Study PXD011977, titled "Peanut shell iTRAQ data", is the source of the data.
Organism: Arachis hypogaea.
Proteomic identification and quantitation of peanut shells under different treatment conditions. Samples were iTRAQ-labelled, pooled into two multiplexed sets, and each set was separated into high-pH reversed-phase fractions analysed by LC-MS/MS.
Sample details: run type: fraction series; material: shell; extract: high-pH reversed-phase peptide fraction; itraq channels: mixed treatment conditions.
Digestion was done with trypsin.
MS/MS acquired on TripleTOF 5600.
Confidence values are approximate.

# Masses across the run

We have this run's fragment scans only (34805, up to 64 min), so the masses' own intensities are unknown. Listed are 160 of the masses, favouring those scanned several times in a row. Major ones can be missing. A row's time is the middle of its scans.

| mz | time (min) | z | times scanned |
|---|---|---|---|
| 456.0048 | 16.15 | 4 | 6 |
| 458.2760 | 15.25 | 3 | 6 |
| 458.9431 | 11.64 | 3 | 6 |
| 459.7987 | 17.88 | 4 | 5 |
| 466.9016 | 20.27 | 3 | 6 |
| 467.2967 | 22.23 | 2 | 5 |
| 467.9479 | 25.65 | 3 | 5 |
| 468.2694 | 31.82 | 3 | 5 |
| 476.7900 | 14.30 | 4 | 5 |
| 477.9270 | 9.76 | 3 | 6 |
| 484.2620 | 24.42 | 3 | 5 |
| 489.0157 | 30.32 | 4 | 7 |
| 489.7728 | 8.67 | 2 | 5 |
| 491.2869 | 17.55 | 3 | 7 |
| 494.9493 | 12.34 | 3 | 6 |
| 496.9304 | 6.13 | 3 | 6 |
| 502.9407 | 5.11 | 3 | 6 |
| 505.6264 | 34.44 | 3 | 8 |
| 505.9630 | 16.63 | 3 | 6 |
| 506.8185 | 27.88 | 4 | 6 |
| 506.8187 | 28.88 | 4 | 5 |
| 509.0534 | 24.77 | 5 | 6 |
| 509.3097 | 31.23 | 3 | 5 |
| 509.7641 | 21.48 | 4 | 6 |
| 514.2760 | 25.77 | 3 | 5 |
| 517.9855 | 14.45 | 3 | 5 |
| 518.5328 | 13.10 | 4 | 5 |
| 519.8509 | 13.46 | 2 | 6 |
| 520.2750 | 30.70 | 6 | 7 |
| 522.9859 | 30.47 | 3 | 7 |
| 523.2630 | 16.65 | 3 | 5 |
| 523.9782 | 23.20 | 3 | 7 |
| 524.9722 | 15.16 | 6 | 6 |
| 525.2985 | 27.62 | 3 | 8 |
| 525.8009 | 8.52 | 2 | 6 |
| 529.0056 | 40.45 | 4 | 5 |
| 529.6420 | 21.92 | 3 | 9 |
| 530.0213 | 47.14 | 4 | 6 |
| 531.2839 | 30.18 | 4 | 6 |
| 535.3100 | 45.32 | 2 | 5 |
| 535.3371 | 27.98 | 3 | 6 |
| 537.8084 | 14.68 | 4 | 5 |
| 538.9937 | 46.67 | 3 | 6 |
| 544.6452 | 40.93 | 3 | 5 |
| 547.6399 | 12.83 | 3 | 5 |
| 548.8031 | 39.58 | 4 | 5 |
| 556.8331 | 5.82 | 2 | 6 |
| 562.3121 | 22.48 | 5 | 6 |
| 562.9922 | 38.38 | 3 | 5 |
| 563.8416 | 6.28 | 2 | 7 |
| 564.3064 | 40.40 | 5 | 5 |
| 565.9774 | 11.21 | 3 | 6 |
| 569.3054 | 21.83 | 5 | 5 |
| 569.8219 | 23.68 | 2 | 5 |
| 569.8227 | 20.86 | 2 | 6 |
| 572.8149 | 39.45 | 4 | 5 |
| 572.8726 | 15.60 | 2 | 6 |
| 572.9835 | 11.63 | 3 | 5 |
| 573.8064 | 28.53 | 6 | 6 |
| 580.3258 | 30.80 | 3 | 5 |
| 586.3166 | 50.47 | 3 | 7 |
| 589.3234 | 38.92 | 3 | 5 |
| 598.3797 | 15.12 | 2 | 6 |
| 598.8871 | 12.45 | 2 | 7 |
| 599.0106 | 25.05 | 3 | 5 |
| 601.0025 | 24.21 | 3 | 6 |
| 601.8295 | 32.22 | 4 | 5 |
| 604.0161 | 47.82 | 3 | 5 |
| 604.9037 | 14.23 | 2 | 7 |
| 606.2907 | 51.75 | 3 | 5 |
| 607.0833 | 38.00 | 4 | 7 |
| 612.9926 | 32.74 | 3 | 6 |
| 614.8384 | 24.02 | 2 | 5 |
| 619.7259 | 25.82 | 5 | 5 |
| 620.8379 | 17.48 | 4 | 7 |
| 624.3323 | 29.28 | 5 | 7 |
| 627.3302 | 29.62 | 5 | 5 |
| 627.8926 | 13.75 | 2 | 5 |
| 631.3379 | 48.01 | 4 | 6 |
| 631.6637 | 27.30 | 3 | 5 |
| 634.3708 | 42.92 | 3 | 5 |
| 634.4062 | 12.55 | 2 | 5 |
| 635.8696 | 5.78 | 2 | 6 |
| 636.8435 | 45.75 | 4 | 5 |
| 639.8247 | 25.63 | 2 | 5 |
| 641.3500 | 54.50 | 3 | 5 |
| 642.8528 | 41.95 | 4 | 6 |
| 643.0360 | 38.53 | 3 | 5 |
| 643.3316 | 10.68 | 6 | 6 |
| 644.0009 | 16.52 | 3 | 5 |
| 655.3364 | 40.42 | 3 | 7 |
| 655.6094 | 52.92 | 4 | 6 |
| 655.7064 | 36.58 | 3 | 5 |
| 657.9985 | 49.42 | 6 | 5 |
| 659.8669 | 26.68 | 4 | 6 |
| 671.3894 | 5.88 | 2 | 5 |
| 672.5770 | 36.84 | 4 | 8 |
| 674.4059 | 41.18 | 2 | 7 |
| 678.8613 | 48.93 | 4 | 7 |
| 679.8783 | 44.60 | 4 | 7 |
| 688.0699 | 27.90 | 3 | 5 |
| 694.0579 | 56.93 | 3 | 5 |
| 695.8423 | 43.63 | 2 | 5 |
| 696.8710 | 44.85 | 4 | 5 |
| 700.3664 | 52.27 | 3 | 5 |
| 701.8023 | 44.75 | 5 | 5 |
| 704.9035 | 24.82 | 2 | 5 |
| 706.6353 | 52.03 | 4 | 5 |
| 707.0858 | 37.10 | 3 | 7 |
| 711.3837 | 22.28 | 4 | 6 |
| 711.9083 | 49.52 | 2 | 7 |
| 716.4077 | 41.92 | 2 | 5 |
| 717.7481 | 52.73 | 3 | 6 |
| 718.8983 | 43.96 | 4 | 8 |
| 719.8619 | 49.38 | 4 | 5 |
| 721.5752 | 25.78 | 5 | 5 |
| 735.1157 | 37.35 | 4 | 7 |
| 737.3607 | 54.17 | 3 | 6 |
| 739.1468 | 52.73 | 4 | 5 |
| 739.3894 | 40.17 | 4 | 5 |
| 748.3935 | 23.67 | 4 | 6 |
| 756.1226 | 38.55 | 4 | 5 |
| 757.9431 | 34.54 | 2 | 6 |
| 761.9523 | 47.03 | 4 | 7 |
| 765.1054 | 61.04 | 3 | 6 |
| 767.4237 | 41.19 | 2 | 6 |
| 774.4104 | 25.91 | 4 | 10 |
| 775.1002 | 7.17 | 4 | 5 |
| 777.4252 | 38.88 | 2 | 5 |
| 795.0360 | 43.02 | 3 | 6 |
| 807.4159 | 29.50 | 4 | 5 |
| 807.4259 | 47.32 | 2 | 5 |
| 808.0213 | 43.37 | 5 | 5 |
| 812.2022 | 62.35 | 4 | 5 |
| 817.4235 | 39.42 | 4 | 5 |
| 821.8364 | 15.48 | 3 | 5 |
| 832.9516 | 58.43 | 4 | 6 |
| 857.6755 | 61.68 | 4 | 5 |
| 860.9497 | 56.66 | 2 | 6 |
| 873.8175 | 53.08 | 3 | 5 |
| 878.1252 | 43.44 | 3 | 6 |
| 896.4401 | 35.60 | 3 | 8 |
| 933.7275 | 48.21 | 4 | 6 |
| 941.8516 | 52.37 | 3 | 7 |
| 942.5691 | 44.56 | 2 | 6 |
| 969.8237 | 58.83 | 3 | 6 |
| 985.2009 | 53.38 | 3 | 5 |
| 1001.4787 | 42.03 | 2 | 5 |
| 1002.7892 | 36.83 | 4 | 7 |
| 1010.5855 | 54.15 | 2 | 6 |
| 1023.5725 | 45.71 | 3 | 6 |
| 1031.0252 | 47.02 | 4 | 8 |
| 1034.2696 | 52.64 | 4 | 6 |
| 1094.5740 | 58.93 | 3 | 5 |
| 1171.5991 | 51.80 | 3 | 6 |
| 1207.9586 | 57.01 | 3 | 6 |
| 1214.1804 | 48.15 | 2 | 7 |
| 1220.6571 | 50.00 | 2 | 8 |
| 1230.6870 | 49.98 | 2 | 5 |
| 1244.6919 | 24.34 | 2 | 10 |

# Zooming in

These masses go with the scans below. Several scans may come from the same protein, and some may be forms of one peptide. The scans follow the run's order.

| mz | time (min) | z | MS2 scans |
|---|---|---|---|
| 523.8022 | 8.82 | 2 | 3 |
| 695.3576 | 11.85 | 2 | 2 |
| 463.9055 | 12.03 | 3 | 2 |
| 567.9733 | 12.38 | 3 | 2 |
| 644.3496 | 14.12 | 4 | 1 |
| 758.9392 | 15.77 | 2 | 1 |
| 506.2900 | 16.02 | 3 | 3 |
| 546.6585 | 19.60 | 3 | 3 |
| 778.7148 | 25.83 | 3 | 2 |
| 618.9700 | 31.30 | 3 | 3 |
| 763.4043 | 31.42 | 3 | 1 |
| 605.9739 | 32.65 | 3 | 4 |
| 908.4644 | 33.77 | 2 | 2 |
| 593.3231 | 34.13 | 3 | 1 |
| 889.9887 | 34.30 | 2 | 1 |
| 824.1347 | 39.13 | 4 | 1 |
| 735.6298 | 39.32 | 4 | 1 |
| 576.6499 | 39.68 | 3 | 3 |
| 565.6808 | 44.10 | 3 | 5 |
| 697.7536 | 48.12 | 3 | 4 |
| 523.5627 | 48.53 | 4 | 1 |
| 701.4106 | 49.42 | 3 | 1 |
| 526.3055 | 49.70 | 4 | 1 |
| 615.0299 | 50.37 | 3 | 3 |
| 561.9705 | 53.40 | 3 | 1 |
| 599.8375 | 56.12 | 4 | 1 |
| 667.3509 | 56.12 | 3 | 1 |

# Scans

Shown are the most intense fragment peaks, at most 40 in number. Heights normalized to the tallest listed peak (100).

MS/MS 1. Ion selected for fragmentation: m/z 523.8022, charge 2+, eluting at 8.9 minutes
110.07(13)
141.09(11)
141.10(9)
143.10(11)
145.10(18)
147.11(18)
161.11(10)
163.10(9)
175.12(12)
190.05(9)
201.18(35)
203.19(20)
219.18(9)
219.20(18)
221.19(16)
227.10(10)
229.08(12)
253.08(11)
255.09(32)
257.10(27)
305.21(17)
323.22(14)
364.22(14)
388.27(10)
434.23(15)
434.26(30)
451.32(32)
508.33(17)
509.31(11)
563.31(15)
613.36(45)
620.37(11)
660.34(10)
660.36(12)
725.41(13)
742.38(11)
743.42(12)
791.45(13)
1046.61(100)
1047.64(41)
Ions assigned: no assignments
Best candidate: no confident match

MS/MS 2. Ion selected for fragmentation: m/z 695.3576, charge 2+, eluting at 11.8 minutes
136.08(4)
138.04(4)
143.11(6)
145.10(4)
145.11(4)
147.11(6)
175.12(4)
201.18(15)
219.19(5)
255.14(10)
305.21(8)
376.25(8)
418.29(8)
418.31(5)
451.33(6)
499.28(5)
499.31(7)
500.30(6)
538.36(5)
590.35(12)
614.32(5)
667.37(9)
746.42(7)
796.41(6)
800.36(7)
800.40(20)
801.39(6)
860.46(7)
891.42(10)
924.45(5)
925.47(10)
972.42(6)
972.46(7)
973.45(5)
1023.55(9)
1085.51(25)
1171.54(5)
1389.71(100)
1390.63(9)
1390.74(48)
Ions assigned:
| m/z | ion |
|---|---|
| 255.14 | y2-NH3 |
| 305.21 | tag ion |
| 418.29 | b1 |
| 499.31 | y4 |
| 590.35 | b3 |
| 614.32 | y5 |
| 800.40 | y7 |
| 891.42 | b6 |
| 972.42 | y9 |
| 1389.71 | parent |
Best candidate: (+304.21)-LGN(+0.98)GEDLNPR
Posterior probability: 0.30
Protein: Protein argonaute (Ahy_A04g021608, A0A445DKV8), if the peptide is right

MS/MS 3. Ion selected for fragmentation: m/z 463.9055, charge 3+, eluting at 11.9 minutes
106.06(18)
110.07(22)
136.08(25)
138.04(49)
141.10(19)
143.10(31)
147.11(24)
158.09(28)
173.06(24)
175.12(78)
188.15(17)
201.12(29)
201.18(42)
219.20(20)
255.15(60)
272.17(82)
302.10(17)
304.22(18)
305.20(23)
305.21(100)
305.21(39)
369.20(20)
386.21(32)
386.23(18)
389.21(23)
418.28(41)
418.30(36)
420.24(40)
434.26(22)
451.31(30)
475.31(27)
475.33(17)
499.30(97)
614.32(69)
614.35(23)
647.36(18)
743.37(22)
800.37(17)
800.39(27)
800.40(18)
Ions assigned:
| m/z | ion |
|---|---|
| 158.09 | y1-NH3 |
| 173.06 | GN(+0.98) internal |
| 175.12 | y1 |
| 255.15 | y2-NH3 |
| 272.17 | y2 |
| 302.10 | N(+0.98)GE internal |
| 305.21 | tag ion |
| 386.21 | y3 |
| 418.30 | b1 |
| 475.31 | b2 |
| 499.30 | y4 |
| 614.32 | y5 |
| 647.36 | b4 |
| 743.37 | y6 |
| 800.39 | y7 |
Best candidate: (+304.21)-LGN(+0.98)GEDLNPR
Posterior probability: 0.95
Protein: Protein argonaute (Ahy_A04g021608, A0A445DKV8)

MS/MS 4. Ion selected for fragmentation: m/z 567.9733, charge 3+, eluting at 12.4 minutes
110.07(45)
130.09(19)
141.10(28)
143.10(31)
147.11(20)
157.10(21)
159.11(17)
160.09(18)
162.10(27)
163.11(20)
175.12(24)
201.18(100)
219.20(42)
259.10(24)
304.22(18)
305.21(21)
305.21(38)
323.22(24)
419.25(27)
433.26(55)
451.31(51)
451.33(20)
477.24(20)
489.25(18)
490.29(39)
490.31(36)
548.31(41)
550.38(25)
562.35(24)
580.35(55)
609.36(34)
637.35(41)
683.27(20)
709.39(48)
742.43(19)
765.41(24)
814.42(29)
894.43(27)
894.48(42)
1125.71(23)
Ions assigned:
| m/z | ion |
|---|---|
| 305.21 | tag ion |
| 433.26 | b1 |
| 451.31 | y1 |
| 490.29 | b2 |
| 562.35 | y2-H2O |
| 580.35 | y2 |
| 609.36 | a3 |
| 637.35 | b3 |
| 709.39 | y3 |
| 765.41 | b4 |
Best candidate: (+304.21)-QGFQEVEEK(+304.21)
Posterior probability: 0.98
Protein: AAA+ ATPase domain-containing protein (Ahy_A03g016729, A0A445E465)

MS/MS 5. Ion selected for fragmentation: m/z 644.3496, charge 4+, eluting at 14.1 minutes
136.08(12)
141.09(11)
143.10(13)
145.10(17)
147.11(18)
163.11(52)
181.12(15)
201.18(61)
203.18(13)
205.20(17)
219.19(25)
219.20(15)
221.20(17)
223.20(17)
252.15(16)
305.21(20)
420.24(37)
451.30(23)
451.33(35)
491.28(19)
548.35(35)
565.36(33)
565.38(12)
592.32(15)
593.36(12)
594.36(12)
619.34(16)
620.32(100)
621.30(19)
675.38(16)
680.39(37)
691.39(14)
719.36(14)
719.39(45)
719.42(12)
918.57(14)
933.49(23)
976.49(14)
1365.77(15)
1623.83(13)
Ions assigned:
| m/z | ion |
|---|---|
| 420.24 | b1 |
| 451.33 | y1 |
| 491.28 | b2 |
| 565.36 | y2 |
| 592.32 | a3 |
| 619.34 | y11 3+ |
| 620.32 | b3 |
| 680.39 | y3 |
| 691.39 | a4 |
| 719.39 | b4 |
| 933.49 | b6 |
| 1365.77 | b7 |
Best candidate: (+304.21)-DAEVVDK(+304.21)EETGLN(+0.98)NK(+304.21)
Posterior probability: 0.95
Protein: MBD domain-containing protein (Ahy_A07g037392, A0A445CIM7)

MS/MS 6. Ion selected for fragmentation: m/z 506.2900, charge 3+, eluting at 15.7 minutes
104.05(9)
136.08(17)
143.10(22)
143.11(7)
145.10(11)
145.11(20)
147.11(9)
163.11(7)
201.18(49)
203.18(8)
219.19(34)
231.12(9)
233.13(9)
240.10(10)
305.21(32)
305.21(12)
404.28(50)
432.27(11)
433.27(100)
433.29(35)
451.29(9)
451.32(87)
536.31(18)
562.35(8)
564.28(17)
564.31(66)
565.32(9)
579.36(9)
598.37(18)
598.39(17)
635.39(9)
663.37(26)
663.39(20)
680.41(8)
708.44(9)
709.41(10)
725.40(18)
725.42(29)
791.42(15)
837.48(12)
Ions assigned:
| m/z | ion |
|---|---|
| 104.05 | immonium M |
| 231.12 | MV internal |
| 305.21 | tag ion |
| 433.27 | b1 |
| 451.32 | y1 |
| 536.31 | a2 |
| 564.31 | b2 |
| 598.39 | y2 |
| 635.39 | a3 |
| 663.39 | b3 |
| 708.44 | y3-H2O |
| 709.41 | y3-NH3 |
| 791.42 | b4 |
| 837.48 | y4-NH3 |
Best candidate: (+304.21)-QMVQQFK(+304.21)
Posterior probability: 0.99
Protein: Conglutin (Q647G9)

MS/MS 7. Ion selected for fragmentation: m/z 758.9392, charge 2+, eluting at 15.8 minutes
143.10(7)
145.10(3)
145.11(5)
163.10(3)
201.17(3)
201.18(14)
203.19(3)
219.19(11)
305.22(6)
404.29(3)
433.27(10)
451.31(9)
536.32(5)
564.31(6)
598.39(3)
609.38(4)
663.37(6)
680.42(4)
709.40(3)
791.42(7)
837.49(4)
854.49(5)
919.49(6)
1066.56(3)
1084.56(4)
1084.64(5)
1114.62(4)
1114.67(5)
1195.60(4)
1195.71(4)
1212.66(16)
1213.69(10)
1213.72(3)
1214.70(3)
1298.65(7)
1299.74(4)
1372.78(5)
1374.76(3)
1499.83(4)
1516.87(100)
Same neutral mass as scan 6, at another charge and at about the same time. The peaks in common include that scan's b1, b2, b3, y1 and y2.
Ions assigned:
| m/z | ion |
|---|---|
| 433.27 | b1 |
| 451.31 | y1 |
| 536.32 | a2 |
| 564.31 | b2 |
| 598.39 | y2 |
| 663.37 | b3 |
| 709.40 | y3-NH3 |
| 854.49 | y4 |
| 919.49 | b5 |
| 1066.56 | b6 |
| 1516.87 | parent |
Best candidate: (+304.21)-QMVQQFK(+304.21)
Posterior probability: 0.95
Protein: Conglutin (Q647G9)

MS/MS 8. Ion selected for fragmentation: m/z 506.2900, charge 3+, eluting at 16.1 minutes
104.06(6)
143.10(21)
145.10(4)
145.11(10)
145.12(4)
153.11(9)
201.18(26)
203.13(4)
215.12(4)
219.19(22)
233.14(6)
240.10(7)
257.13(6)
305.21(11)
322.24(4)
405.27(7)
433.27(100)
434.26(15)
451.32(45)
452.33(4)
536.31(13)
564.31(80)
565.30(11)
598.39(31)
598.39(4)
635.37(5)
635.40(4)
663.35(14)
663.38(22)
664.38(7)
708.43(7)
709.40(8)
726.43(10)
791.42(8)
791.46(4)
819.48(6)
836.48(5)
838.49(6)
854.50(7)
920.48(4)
The same precursor as scan 6 and at about the same time. The peaks in common include that scan's b1, b2, b3, b4, y1 and y2.
Ions assigned:
| m/z | ion |
|---|---|
| 405.27 | a1 |
| 433.27 | b1 |
| 451.32 | y1 |
| 536.31 | a2 |
| 564.31 | b2 |
| 598.39 | y2 |
| 635.37 | a3 |
| 663.38 | b3 |
| 664.38 | b3 M+1 |
| 708.43 | y3-H2O |
| 726.43 | y3 |
| 791.42 | b4 |
| 854.50 | y4 |
Best candidate: (+304.21)-QMVQQFK(+304.21)
Posterior probability: 0.99
Protein: Conglutin (Q647G9)

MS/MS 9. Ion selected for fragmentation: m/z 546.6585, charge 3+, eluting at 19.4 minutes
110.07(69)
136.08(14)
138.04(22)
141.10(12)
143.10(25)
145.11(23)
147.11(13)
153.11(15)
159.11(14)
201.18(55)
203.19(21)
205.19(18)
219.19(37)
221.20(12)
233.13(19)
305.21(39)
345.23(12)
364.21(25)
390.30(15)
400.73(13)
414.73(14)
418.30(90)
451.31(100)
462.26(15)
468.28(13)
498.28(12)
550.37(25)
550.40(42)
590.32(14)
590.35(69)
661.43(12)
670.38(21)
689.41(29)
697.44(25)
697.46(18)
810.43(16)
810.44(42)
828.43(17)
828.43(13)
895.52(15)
Ions assigned:
| m/z | ion |
|---|---|
| 110.07 | immonium H |
| 305.21 | tag ion |
| 364.21 | b4 2+ |
| 390.30 | a1 |
| 414.73 | b5 2+ |
| 418.30 | b1 |
| 451.31 | y1 |
| 462.26 | b6-H2O 2+ |
| 550.40 | y2 |
| 670.38 | b3 |
| 697.46 | y3 |
| 810.44 | b5-H2O |
Best candidate: (+304.21)-LHDGTIFVK(+304.21)
Posterior probability: 0.99
Protein: peptidylprolyl isomerase (Ahy_A09g045817, A0A445BN90)

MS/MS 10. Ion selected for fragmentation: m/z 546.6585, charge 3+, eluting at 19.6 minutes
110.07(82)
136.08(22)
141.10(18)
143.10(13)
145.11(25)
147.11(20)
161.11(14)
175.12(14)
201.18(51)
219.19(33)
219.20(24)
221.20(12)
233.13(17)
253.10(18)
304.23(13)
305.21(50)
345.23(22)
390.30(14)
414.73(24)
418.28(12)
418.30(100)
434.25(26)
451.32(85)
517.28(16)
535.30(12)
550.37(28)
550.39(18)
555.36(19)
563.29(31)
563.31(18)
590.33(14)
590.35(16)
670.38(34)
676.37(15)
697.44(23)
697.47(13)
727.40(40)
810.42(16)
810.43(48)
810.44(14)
Same precursor as scan 9 and at about the same time. Recurring here: that scan's b1, b3, b5 2+, y1, y2 and y3.
Ions assigned:
| m/z | ion |
|---|---|
| 110.07 | immonium H |
| 305.21 | tag ion |
| 390.30 | a1 |
| 414.73 | b5 2+ |
| 418.30 | b1 |
| 451.32 | y1 |
| 550.39 | y2 |
| 555.36 | b2 |
| 670.38 | b3 |
| 697.47 | y3 |
| 727.40 | b4 |
| 810.44 | b5-H2O |
Best candidate: (+304.21)-LHDGTIFVK(+304.21)
Posterior probability: 0.99
Protein: peptidylprolyl isomerase (Ahy_A09g045817, A0A445BN90)

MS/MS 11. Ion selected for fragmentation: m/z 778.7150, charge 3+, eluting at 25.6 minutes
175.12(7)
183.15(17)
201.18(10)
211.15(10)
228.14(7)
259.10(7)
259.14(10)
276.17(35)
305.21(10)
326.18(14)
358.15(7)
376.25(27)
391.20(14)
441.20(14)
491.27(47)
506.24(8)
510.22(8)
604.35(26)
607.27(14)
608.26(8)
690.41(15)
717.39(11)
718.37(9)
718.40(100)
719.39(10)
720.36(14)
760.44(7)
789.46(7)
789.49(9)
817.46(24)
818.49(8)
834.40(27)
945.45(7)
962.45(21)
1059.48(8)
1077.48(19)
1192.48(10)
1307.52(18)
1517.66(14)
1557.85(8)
Ions assigned:
| m/z | ion |
|---|---|
| 175.12 | y1 |
| 259.14 | y2-NH3 |
| 276.17 | y2 |
| 305.21 | tag ion |
| 376.25 | b1 |
| 391.20 | y3 |
| 441.20 | PLDD internal |
| 491.27 | b2 |
| 604.35 | b3 |
| 607.27 | y5 |
| 718.40 | b4 |
| 720.36 | y6 |
| 817.46 | b5 |
| 834.40 | y7 |
| 962.45 | y8 |
| 1059.48 | y9-H2O |
| 1077.48 | y9 |
| 1307.52 | y11 |
| 1517.66 | y13 |
Best candidate: (+304.21)-ADLNVPLDDN(+0.98)QNITDDTR
Posterior probability: 0.95
Protein: Phosphoglycerate kinase (Ahy_B08g090730, A0A444Y0K3)

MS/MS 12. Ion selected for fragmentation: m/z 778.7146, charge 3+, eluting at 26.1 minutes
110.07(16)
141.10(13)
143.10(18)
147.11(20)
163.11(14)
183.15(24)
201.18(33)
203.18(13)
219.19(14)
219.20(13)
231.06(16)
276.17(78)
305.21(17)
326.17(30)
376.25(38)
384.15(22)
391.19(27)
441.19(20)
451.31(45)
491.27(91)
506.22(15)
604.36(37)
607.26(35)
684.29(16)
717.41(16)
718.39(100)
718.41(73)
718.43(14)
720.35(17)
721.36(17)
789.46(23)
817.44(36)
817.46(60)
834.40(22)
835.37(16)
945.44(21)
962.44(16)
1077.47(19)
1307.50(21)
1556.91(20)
Same precursor as scan 11. Recurring here: scan 11's b5, y2, y3, y5, y6, y7, y8 and y9.
Ions assigned:
| m/z | ion |
|---|---|
| 231.06 | DD internal |
| 276.17 | y2 |
| 305.21 | tag ion |
| 376.25 | b1 |
| 391.19 | y3 |
| 491.27 | b2 |
| 506.22 | y4 |
| 604.36 | b3 |
| 607.26 | y5 |
| 718.41 | b4 |
| 720.35 | y6 |
| 817.46 | b5 |
| 834.40 | y7 |
| 945.44 | y8-NH3 |
| 962.44 | y8 |
| 1077.47 | y9 |
Best candidate: (+304.21)-ADLNVPLDDN(+0.98)QNITDDTR
Posterior probability: 0.75
Other candidates: (+304.21)-ADLNVPLDDNQNITDDTR isolated at M+1, 0.15; (+304.21)-ADLNVPLDDNQN(+0.98)ITDDTR, 0.05
Protein: Phosphoglycerate kinase (Ahy_B08g090730, A0A444Y0K3)

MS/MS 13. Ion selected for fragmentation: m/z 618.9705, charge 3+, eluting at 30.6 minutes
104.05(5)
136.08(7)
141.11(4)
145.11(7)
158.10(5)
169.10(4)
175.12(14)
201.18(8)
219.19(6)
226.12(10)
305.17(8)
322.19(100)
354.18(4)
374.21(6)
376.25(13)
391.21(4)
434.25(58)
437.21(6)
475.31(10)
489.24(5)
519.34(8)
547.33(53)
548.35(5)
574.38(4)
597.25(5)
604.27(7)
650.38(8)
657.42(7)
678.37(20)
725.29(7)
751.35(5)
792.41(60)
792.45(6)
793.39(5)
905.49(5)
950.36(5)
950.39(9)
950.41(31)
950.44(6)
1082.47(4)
Ions assigned:
| m/z | ion |
|---|---|
| 104.05 | immonium M |
| 175.12 | y1 |
| 226.12 | PQ internal |
| 305.17 | y2-NH3 |
| 322.19 | y2 |
| 354.18 | PQQ internal |
| 434.25 | b1 |
| 437.21 | y3 |
| 519.34 | a2 |
| 547.33 | b2 |
| 597.25 | y4 |
| 650.38 | a3 |
| 678.37 | b3 |
| 792.41 | b4 |
| 905.49 | b5 |
| 950.41 | y7 |
Best candidate: (+304.21)-ELMNLPQQC(+57.02)N(+0.98)FR
Posterior probability: 0.99
Protein: Conglutin (Q647G9)

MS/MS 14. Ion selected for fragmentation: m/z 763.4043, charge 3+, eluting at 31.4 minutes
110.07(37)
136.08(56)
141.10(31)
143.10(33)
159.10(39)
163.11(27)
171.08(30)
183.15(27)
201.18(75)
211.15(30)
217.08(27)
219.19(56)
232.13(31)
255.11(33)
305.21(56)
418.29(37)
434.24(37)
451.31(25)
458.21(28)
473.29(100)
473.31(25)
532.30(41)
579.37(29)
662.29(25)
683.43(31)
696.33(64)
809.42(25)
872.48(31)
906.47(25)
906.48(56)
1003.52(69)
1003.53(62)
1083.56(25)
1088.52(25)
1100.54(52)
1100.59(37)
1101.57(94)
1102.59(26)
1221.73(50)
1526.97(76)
Ions assigned:
| m/z | ion |
|---|---|
| 305.21 | tag ion |
| 434.24 | y4 |
| 683.43 | b4 |
| 696.33 | y6 |
| 809.42 | y7 |
| 906.47 | y8 |
| 1003.52 | y9 |
| 1083.56 | y10-NH3 |
| 1100.59 | y10 |
Best candidate: (+304.21)-PAPLTSTSEPPPLFDGTTR
Posterior probability: 0.90
Protein: glutathione transferase (Ahy_A02g008021, A0A445EDT6)

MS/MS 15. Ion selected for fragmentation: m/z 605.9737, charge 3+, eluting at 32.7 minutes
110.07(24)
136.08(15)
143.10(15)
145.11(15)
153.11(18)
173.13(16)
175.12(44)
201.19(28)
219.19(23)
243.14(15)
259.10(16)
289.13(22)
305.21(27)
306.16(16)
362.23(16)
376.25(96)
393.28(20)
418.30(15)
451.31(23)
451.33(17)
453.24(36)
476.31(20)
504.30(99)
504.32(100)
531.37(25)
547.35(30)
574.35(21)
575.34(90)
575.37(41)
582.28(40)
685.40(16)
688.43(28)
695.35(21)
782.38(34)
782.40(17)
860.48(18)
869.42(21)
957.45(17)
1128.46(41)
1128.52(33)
Ions assigned:
| m/z | ion |
|---|---|
| 175.12 | y1 |
| 289.13 | y2-NH3 |
| 305.21 | tag ion |
| 306.16 | y2 |
| 376.25 | b1 |
| 453.24 | y3 |
| 476.31 | a2 |
| 504.32 | b2 |
| 547.35 | a3 |
| 575.34 | b3 |
| 582.28 | y4 |
| 688.43 | b4 |
| 695.35 | y5 |
| 782.38 | y6 |
| 860.48 | b6 |
| 869.42 | y7 |
Best candidate: (+304.21)-AQALGDSSSLEFMR
Posterior probability: 0.99
Protein: Histidine kinase/HSP90-like ATPase domain-containing protein (Ahy_B05g076766, A0A444Z3X1)

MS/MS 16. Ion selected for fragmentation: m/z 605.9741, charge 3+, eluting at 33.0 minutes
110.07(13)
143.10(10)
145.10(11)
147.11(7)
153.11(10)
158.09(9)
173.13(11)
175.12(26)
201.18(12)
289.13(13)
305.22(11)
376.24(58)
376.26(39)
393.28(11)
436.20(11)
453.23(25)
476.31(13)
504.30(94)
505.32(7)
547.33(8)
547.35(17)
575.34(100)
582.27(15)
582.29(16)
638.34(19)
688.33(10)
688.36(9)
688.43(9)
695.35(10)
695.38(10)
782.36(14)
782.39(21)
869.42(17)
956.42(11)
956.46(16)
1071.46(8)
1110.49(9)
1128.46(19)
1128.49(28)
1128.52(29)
Same precursor as scan 15 and at about the same time. Shared peaks include scan 15's b3, b4, y1, y3, y4, y5, y6 and y7.
Ions assigned:
| m/z | ion |
|---|---|
| 158.09 | y1-NH3 |
| 175.12 | y1 |
| 289.13 | y2-NH3 |
| 376.24 | b1 |
| 436.20 | y3-NH3 |
| 453.23 | y3 |
| 476.31 | a2 |
| 504.30 | b2 |
| 547.35 | a3 |
| 575.34 | b3 |
| 582.27 | y4 |
| 688.43 | b4 |
| 695.35 | y5 |
| 782.39 | y6 |
| 869.42 | y7 |
| 956.46 | y8 |
| 1071.46 | y9 |
| 1110.49 | y10-H2O |
| 1128.49 | y10 |
Best candidate: (+304.21)-AQALGDSSSLEFMR
Posterior probability: 0.99
Protein: Histidine kinase/HSP90-like ATPase domain-containing protein (Ahy_B05g076766, A0A444Z3X1)

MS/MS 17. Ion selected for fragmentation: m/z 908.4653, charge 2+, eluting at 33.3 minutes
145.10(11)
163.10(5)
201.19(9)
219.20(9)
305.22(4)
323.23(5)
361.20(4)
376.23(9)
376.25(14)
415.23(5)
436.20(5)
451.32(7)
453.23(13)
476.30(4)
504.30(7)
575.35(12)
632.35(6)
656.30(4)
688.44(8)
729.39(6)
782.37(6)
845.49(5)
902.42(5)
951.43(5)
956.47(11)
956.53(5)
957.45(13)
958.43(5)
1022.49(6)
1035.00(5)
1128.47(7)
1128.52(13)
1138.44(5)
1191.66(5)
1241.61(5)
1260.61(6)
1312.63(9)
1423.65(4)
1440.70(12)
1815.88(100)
The same neutral mass as scan 16, in a different charge state and at about the same time. The peaks in common include that scan's b1, b2, b3, b4, y3, y6, y8 and y10.
Ions assigned:
| m/z | ion |
|---|---|
| 305.22 | tag ion |
| 376.25 | b1 |
| 436.20 | y3-NH3 |
| 453.23 | y3 |
| 504.30 | b2 |
| 575.35 | b3 |
| 688.44 | b4 |
| 782.37 | y6 |
| 956.47 | y8 |
| 1128.52 | y10 |
| 1241.61 | y11 |
| 1312.63 | y12 |
| 1423.65 | y13-NH3 |
| 1440.70 | y13 |
Best candidate: (+304.21)-AQALGDSSSLEFMR
Posterior probability: 0.99
Protein: Histidine kinase/HSP90-like ATPase domain-containing protein (Ahy_B05g076766, A0A444Z3X1)

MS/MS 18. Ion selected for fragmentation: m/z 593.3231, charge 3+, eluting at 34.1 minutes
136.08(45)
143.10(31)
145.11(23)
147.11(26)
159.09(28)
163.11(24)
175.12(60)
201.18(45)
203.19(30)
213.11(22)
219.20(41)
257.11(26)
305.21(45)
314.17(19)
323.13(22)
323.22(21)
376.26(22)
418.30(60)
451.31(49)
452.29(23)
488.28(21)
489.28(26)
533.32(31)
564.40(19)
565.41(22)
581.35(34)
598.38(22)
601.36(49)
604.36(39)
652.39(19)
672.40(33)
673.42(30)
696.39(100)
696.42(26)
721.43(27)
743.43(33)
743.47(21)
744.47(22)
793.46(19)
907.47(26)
Ions assigned:
| m/z | ion |
|---|---|
| 305.21 | tag ion |
| 314.17 | ALE internal |
| 418.30 | b1 |
| 488.28 | y4 |
| 581.35 | b2 |
| 601.36 | y5 |
| 672.40 | y6 |
| 696.39 | b3 |
| 743.43 | y7 |
| 907.47 | b5 |
Best candidate: (+304.21)-LYDPNQAALEALR
Posterior probability: 0.99
Protein: glucan endo-1,3-beta-D-glucosidase (Ahy_Scaffold6g108127, A0A444WPE0)

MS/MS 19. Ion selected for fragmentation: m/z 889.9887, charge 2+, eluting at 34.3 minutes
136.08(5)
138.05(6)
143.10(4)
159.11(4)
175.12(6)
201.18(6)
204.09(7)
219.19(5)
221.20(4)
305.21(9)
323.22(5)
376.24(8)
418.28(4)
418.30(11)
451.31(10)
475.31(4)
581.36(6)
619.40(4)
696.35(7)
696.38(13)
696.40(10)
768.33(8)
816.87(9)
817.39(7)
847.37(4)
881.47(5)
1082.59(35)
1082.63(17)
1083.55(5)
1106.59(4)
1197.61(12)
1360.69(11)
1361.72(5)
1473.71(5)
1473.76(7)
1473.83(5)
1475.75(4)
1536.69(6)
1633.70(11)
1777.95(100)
Ions assigned:
| m/z | ion |
|---|---|
| 175.12 | y1 |
| 305.21 | tag ion |
| 418.30 | b1 |
| 581.36 | b2 |
| 696.38 | b3 |
| 1082.59 | y10 |
| 1106.59 | b7 |
| 1197.61 | y11 |
| 1360.69 | y12 |
| 1473.76 | b11-NH3 |
Best candidate: (+304.21)-LYDPNQAALEALR isolated at M+1
Posterior probability: 0.70
Protein: glucan endo-1,3-beta-D-glucosidase (Ahy_Scaffold6g108127, A0A444WPE0), if the peptide is right

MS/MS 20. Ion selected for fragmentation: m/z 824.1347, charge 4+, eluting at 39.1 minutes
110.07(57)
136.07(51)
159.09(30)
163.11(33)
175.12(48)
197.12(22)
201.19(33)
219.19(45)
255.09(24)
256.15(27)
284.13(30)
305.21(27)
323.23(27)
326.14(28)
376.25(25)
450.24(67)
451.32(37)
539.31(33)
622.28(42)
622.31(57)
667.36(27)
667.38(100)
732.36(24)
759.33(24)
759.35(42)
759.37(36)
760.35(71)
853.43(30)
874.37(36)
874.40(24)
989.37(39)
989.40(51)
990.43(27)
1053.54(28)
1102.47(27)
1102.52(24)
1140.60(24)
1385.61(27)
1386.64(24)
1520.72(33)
Ions assigned:
| m/z | ion |
|---|---|
| 110.07 | immonium H |
| 159.09 | immonium W |
| 175.12 | y1 |
| 305.21 | tag ion |
| 326.14 | TSH internal |
| 450.24 | y3 |
| 539.31 | b2 |
| 667.38 | b3 |
| 732.36 | b10 2+ |
| 759.35 | y6 |
| 853.43 | b4 |
| 874.37 | y7 |
| 989.40 | y8 |
| 1053.54 | b6 |
| 1102.47 | y9 |
| 1140.60 | b7 |
| 1385.61 | y11 |
| 1520.72 | b11 |
Best candidate: (+304.21)-SFQWVTSHADGTGTEPWLN(+0.98)DHGDFQR
Posterior probability: 0.90
Protein: Alpha/beta hydrolase fold-3 domain-containing protein (Ahy_B10g103163, A0A444X3C5)

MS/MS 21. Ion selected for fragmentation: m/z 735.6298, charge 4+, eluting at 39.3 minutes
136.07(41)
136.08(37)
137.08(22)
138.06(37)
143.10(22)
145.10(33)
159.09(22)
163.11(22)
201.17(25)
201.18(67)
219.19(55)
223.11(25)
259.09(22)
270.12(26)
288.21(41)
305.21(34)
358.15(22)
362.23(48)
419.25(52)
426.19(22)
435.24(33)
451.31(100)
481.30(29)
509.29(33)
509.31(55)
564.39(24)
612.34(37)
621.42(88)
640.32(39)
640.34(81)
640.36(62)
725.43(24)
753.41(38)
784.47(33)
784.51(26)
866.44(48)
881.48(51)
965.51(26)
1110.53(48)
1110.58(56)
Ions assigned:
| m/z | ion |
|---|---|
| 136.07 | immonium Y |
| 362.23 | b1 |
| 451.31 | y1 |
| 481.30 | a2 |
| 509.29 | b2 |
| 564.39 | y2 |
| 612.34 | a3 |
| 621.42 | y3 |
| 640.34 | b3 |
| 725.43 | a4 |
| 753.41 | b4 |
| 881.48 | b5 |
| 1110.53 | b8 |
Best candidate: (+304.21)-GFMIQGGDISAGDGTGGESIYGLK(+304.21) isolated at M+1
Posterior probability: 0.90
Protein: peptidylprolyl isomerase (Ahy_A10g049466, A0A445B783)

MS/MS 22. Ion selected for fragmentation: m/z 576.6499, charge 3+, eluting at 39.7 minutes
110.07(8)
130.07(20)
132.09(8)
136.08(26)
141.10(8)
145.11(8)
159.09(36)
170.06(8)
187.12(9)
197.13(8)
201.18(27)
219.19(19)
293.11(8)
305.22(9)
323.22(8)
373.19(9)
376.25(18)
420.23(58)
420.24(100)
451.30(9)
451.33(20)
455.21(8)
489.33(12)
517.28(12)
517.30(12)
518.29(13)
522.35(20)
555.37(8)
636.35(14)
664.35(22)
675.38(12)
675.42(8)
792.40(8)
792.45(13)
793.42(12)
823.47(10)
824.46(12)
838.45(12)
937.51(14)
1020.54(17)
Ions assigned:
| m/z | ion |
|---|---|
| 159.09 | immonium W |
| 373.19 | PFQ internal |
| 420.24 | b1 |
| 451.33 | y1 |
| 517.30 | b2 |
| 522.35 | y2 |
| 823.47 | y4 |
| 1020.54 | b6 |
Best candidate: (+304.21)-DPFQLDWAK(+304.21)
Posterior probability: 0.99
Protein: Protein argonaute (Ahy_A04g021608, A0A445DKV8)

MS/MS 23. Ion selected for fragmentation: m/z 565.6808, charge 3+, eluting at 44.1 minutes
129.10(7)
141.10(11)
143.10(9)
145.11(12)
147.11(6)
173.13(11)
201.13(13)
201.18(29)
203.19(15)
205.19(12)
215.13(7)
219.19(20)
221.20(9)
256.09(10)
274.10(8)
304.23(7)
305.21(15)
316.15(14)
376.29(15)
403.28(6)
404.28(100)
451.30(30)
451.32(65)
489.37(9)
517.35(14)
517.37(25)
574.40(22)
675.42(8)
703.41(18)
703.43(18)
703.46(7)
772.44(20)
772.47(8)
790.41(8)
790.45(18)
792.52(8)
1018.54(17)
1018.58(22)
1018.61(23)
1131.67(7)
Ions assigned:
| m/z | ion |
|---|---|
| 173.13 | SL-CO internal |
| 201.13 | SL internal |
| 256.09 | GES-H2O internal |
| 274.10 | GES internal |
| 316.15 | SLD internal |
| 376.29 | a1 |
| 404.28 | b1 |
| 451.32 | y1 |
| 489.37 | a2 |
| 517.37 | b2 |
| 574.40 | b3 |
| 703.43 | b4 |
| 772.44 | b5-H2O |
| 790.45 | b5 |
| 792.52 | y4 |
| 1018.58 | b7 |
| 1131.67 | b8 |
Best candidate: (+304.21)-VIGESLDLIK(+304.21)
Posterior probability: 0.99
Protein: glutathione transferase (Ahy_A02g008021, A0A445EDT6)

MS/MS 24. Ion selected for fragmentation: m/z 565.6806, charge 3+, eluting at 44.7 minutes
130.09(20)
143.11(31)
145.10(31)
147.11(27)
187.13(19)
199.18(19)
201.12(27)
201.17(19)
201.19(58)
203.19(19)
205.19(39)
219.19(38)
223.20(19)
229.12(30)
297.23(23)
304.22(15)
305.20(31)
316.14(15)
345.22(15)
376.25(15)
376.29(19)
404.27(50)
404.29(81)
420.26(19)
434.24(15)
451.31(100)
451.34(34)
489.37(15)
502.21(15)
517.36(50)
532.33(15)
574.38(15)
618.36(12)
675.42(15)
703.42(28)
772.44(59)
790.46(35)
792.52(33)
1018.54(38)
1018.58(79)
Same precursor as scan 23. The peaks in common include that scan's b1, b2, b3, b5, b7, y1 and y4.
Ions assigned:
| m/z | ion |
|---|---|
| 229.12 | LD internal |
| 376.29 | a1 |
| 404.29 | b1 |
| 451.31 | y1 |
| 489.37 | a2 |
| 517.36 | b2 |
| 574.38 | b3 |
| 703.42 | b4 |
| 772.44 | b5-H2O |
| 790.46 | b5 |
| 792.52 | y4 |
| 1018.58 | b7 |
Best candidate: (+304.21)-VIGESLDLIK(+304.21)
Posterior probability: 0.99
Protein: glutathione transferase (Ahy_A02g008021, A0A445EDT6)

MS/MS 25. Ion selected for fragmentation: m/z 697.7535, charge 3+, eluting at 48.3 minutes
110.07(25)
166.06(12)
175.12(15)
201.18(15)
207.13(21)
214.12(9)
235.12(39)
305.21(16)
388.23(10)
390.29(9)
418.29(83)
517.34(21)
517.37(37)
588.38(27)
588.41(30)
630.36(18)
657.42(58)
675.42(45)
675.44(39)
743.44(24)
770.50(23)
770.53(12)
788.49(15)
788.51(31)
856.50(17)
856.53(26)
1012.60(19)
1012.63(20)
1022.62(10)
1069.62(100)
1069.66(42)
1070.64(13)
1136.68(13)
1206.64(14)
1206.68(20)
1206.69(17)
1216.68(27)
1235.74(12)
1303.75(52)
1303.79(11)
Ions assigned:
| m/z | ion |
|---|---|
| 110.07 | immonium H |
| 175.12 | y1 |
| 214.12 | NV internal |
| 235.12 | PH internal |
| 305.21 | tag ion |
| 388.23 | y3 |
| 390.29 | a1 |
| 418.29 | b1 |
| 517.37 | b2 |
| 588.41 | b3 |
| 630.36 | y5 |
| 657.42 | b4-H2O |
| 675.44 | b4 |
| 743.44 | y6 |
| 770.50 | b5-H2O |
| 788.51 | b5 |
| 856.53 | y7 |
| 1012.63 | y9 |
| 1022.62 | b7 |
| 1069.62 | y10 |
| 1136.68 | b9 |
| 1206.69 | y11 |
| 1235.74 | b10 |
| 1303.75 | y12 |
Best candidate: (+304.21)-LVASLPHGGVLLLENVR
Posterior probability: 0.99
Protein: Phosphoglycerate kinase (Ahy_B08g090730, A0A444Y0K3)

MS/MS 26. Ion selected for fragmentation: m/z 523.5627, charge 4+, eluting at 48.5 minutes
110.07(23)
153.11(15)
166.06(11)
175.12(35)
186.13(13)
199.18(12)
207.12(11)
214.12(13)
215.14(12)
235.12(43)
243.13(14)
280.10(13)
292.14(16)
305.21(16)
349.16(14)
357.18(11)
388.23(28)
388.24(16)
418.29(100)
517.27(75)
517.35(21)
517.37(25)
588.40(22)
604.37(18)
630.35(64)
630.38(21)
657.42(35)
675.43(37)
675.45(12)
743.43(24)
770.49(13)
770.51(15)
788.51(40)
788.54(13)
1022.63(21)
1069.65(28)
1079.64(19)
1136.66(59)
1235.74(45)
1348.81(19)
The same neutral mass as scan 25, in a different charge state and at about the same time. The peaks in common include scan 25's b5, b7, b9, b10, y1, y3, y5 and y6.
Ions assigned:
| m/z | ion |
|---|---|
| 110.07 | immonium H |
| 175.12 | y1 |
| 215.14 | LE-CO internal |
| 243.13 | LE internal |
| 292.14 | PHG internal |
| 305.21 | tag ion |
| 388.23 | y3 |
| 418.29 | b1 |
| 517.27 | y4 |
| 517.37 | b2 |
| 588.40 | b3 |
| 630.35 | y5 |
| 657.42 | b4-H2O |
| 675.43 | b4 |
| 743.43 | y6 |
| 770.51 | b5-H2O |
| 788.51 | b5 |
| 1022.63 | b7 |
| 1069.65 | y10 |
| 1079.64 | b8 |
| 1136.66 | b9 |
| 1235.74 | b10 |
| 1348.81 | b11 |
Best candidate: (+304.21)-LVASLPHGGVLLLENVR
Posterior probability: 0.99
Protein: Phosphoglycerate kinase (Ahy_B08g090730, A0A444Y0K3)

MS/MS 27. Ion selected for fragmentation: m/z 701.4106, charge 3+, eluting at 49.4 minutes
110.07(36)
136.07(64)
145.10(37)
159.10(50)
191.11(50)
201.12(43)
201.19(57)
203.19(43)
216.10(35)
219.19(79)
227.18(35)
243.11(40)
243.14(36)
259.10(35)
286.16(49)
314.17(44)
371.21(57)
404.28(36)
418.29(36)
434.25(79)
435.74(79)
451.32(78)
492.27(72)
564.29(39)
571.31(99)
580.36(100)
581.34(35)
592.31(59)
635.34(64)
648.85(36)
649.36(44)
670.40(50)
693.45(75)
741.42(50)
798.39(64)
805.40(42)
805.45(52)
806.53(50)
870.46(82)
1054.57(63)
Ions assigned:
| m/z | ion |
|---|---|
| 110.07 | immonium H |
| 286.16 | b2 2+ |
| 314.17 | AEI internal |
| 371.21 | b4 2+ |
| 434.25 | b1 |
| 435.74 | b5 2+ |
| 451.32 | y1 |
| 492.27 | b6 2+ |
| 571.31 | b2 |
| 580.36 | y2 |
| 592.31 | b8 2+ |
| 648.85 | b9 2+ |
| 693.45 | y3 |
| 741.42 | b4 |
| 806.53 | y4 |
| 870.46 | b5 |
| 1054.57 | b7 |
Best candidate: (+304.21)-EHVAEIAELLLEK(+304.21)
Posterior probability: 0.99
Protein: AAA+ ATPase domain-containing protein (Ahy_A03g016729, A0A445E465)

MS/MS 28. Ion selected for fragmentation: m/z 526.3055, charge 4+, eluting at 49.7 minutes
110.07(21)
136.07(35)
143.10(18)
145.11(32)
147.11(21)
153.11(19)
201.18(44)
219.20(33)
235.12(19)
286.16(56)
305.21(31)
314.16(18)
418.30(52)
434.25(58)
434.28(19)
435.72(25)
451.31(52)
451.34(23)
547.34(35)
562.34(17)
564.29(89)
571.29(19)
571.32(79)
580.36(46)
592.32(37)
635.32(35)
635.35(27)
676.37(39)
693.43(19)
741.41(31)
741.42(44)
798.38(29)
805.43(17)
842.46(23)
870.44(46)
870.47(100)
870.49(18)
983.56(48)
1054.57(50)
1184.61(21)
The same neutral mass as scan 27, at another charge and at about the same time. Shared peaks include scan 27's b2, b2 2+, b4, b5, b7, b8 2+, y1 and y2.
Ions assigned:
| m/z | ion |
|---|---|
| 110.07 | immonium H |
| 286.16 | b2 2+ |
| 451.31 | y1 |
| 571.32 | b2 |
| 580.36 | y2 |
| 592.32 | b8 2+ |
| 693.43 | y3 |
| 741.42 | b4 |
| 870.47 | b5 |
| 983.56 | b6 |
| 1054.57 | b7 |
Best candidate: (+304.21)-EHVAEIAELLLEK(+304.21)
Posterior probability: 0.99
Protein: AAA+ ATPase domain-containing protein (Ahy_A03g016729, A0A445E465)

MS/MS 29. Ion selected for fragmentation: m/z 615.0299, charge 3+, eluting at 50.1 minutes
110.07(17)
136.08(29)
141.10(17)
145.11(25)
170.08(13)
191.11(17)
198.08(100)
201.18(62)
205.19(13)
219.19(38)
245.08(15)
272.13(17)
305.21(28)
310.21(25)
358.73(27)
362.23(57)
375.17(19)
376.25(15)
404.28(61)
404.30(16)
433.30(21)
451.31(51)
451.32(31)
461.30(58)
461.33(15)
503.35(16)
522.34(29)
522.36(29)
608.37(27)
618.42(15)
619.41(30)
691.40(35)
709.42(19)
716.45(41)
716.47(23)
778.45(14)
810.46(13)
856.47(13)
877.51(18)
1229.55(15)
Ions assigned:
| m/z | ion |
|---|---|
| 136.08 | immonium Y |
| 305.21 | tag ion |
| 404.28 | b1 |
| 451.32 | y1 |
| 522.36 | y2 |
| 618.42 | y3-NH3 |
| 778.45 | b4 |
| 877.51 | b5 |
Best candidate: (+304.21)-VPYNVLMSLAK(+304.21)
Posterior probability: 0.65
Protein: Late embryogenesis abundant protein group 7 protein (LEA7-1, E5FHZ5), if the peptide is right

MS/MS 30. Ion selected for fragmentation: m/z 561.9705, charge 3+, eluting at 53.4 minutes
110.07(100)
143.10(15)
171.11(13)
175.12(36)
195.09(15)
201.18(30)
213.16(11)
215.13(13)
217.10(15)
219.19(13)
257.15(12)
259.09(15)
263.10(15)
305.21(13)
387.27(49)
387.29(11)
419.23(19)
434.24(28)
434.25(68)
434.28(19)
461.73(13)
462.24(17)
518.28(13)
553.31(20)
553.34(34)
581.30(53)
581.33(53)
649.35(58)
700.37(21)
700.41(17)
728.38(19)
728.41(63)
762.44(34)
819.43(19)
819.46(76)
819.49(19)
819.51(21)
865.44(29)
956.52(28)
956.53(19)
Ions assigned:
| m/z | ion |
|---|---|
| 110.07 | immonium H |
| 171.11 | GL internal |
| 175.12 | y1 |
| 195.09 | HG internal |
| 263.10 | FD internal |
| 305.21 | tag ion |
| 387.27 | y3 |
| 434.25 | b1 |
| 518.28 | b6 2+ |
| 553.34 | a2 |
| 581.33 | b2 |
| 649.35 | y5 |
| 700.41 | a3 |
| 728.38 | b3 |
| 762.44 | y6 |
| 819.46 | y7 |
| 865.44 | b4 |
| 956.53 | y8 |
Best candidate: (+304.21)-EFFHGLFDLVR
Posterior probability: 0.99
Protein: Calumenin (Ahy_B09g099646, A0A444XUA9)

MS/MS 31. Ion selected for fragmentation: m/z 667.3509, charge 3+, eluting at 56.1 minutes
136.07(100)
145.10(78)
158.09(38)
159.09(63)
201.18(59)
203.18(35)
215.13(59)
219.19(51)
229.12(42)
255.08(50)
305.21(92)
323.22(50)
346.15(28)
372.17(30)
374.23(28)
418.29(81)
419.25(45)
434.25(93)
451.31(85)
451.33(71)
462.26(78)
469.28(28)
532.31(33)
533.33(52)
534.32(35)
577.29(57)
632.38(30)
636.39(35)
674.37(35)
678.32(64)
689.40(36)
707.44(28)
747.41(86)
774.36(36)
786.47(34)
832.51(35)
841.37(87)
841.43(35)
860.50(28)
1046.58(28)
Ions assigned:
| m/z | ion |
|---|---|
| 136.07 | immonium Y |
| 158.09 | y1-NH3 |
| 305.21 | tag ion |
| 346.15 | y3-NH3 |
| 462.26 | y4 |
| 533.33 | b2 |
| 577.29 | y5 |
| 632.38 | b3 |
| 678.32 | y6 |
| 747.41 | b4 |
| 832.51 | a5 |
| 841.37 | y7 |
| 860.50 | b5 |
| 1046.58 | b7 |
Best candidate: (+304.21)-EVVDIADLYTDVMGR
Posterior probability: 0.99
Protein: DAGKc domain-containing protein (Ahy_B05g074411, A0A444YYS9)

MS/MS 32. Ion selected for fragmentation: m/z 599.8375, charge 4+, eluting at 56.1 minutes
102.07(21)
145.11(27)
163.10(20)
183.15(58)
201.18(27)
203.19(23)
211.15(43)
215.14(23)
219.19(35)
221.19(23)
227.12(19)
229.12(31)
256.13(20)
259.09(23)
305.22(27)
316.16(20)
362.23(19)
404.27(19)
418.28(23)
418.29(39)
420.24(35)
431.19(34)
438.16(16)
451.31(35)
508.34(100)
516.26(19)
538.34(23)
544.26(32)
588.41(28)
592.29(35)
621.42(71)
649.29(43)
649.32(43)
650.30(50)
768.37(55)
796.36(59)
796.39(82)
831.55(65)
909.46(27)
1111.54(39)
Ions assigned:
| m/z | ion |
|---|---|
| 420.24 | b1 |
| 508.34 | y2 |
| 592.29 | b3 |
| 621.42 | y3 |
| 796.39 | b5 |
| 831.55 | y5 |
| 909.46 | b6 |
| 1111.54 | b8 |
Best candidate: (+304.21)-DGDGFLSDVELLPIIGK(+304.21)
Posterior probability: 0.99
Protein: Calumenin (Ahy_B09g099646, A0A444XUA9)

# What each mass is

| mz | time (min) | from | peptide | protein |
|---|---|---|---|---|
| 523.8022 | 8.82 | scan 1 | not assigned | - |
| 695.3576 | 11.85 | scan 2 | (+304.21)-LGN(+0.98)GEDLNPR (only a guess) | Protein argonaute (A0A445DKV8), if the peptide is right |
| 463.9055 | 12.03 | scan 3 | (+304.21)-LGN(+0.98)GEDLNPR | Protein argonaute (A0A445DKV8) |
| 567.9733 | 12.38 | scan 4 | (+304.21)-QGFQEVEEK(+304.21) | AAA+ ATPase domain-containing protein (A0A445E465) |
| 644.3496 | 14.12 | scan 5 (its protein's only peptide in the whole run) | (+304.21)-DAEVVDK(+304.21)EETGLN(+0.98)NK(+304.21) | MBD domain-containing protein (A0A445CIM7) (rests on one peptide) |
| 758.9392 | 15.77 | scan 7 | (+304.21)-QMVQQFK(+304.21) | Conglutin (Q647G9) |
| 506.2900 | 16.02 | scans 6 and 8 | (+304.21)-QMVQQFK(+304.21) | Conglutin (Q647G9) |
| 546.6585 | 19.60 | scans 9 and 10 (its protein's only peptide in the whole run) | (+304.21)-LHDGTIFVK(+304.21) | peptidylprolyl isomerase (A0A445BN90) (rests on one peptide) |
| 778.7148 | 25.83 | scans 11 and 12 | (+304.21)-ADLNVPLDDN(+0.98)QNITDDTR | Phosphoglycerate kinase (A0A444Y0K3) |
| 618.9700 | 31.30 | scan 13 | (+304.21)-ELMNLPQQC(+57.02)N(+0.98)FR | Conglutin (Q647G9) |
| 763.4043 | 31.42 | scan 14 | (+304.21)-PAPLTSTSEPPPLFDGTTR | glutathione transferase (A0A445EDT6) |
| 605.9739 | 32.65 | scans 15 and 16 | (+304.21)-AQALGDSSSLEFMR | Histidine kinase/HSP90-like ATPase domain-containing protein (A0A444Z3X1) |
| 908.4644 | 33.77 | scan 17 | (+304.21)-AQALGDSSSLEFMR | Histidine kinase/HSP90-like ATPase domain-containing protein (A0A444Z3X1) |
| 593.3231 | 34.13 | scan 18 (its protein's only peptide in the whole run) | (+304.21)-LYDPNQAALEALR | glucan endo-1,3-beta-D-glucosidase (A0A444WPE0) (rests on one peptide) |
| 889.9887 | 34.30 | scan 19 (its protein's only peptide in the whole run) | (+304.21)-LYDPNQAALEALR isolated at M+1 (uncertain) | glucan endo-1,3-beta-D-glucosidase (A0A444WPE0), if the peptide is right (rests on one peptide) |
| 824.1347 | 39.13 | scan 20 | (+304.21)-SFQWVTSHADGTGTEPWLN(+0.98)DHGDFQR | Alpha/beta hydrolase fold-3 domain-containing protein (A0A444X3C5) |
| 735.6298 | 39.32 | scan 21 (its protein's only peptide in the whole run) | (+304.21)-GFMIQGGDISAGDGTGGESIYGLK(+304.21) isolated at M+1 | peptidylprolyl isomerase (A0A445B783) (rests on one peptide) |
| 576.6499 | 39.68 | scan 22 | (+304.21)-DPFQLDWAK(+304.21) | Protein argonaute (A0A445DKV8) |
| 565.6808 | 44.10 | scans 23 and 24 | (+304.21)-VIGESLDLIK(+304.21) | glutathione transferase (A0A445EDT6) |
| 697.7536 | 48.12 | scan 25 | (+304.21)-LVASLPHGGVLLLENVR | Phosphoglycerate kinase (A0A444Y0K3) |
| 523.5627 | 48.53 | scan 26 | (+304.21)-LVASLPHGGVLLLENVR | Phosphoglycerate kinase (A0A444Y0K3) |
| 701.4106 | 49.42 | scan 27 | (+304.21)-EHVAEIAELLLEK(+304.21) | AAA+ ATPase domain-containing protein (A0A445E465) |
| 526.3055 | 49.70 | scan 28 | (+304.21)-EHVAEIAELLLEK(+304.21) | AAA+ ATPase domain-containing protein (A0A445E465) |
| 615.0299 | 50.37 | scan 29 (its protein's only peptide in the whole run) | (+304.21)-VPYNVLMSLAK(+304.21) (uncertain) | LEA7-1, if the peptide is right (rests on one peptide) |
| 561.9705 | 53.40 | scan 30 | (+304.21)-EFFHGLFDLVR | Calumenin (A0A444XUA9) |
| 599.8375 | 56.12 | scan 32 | (+304.21)-DGDGFLSDVELLPIIGK(+304.21) | Calumenin (A0A444XUA9) |
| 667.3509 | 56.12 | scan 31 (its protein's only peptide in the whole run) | (+304.21)-EVVDIADLYTDVMGR | DAGKc domain-containing protein (A0A444YYS9) (rests on one peptide) |

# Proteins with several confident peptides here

- Scans 3 and 22: 2 peptides of Protein argonaute (Ahy_A04g021608, A0A445DKV8). These scans cover residues 295-303 and 468-477 of its 926 residues. Scan 2 may belong here too.
- Scans 4, 27 and 28: 2 peptides of AAA+ ATPase domain-containing protein (Ahy_A03g016729, A0A445E465). These scans cover residues 1019-1031 and 1061-1069 of its 1095 residues.
- Scans 6, 7, 8 and 13: 2 peptides of Conglutin (Q647G9). These scans cover residues 112-118 and 120-131 of its 145 residues.
- Scans 11, 12, 25 and 26: 2 peptides of Phosphoglycerate kinase (Ahy_B08g090730, A0A444Y0K3). These scans cover residues 106-123 and 188-204 of its 488 residues.
- Scans 14, 23 and 24: 2 peptides of glutathione transferase (Ahy_A02g008021, A0A445EDT6). These scans cover residues 11-29 and 94-103 of its 244 residues.
- Scans 30 and 32: 2 peptides of Calumenin (Ahy_B09g099646, A0A444XUA9). These scans cover residues 262-272 and 303-319 of its 380 residues.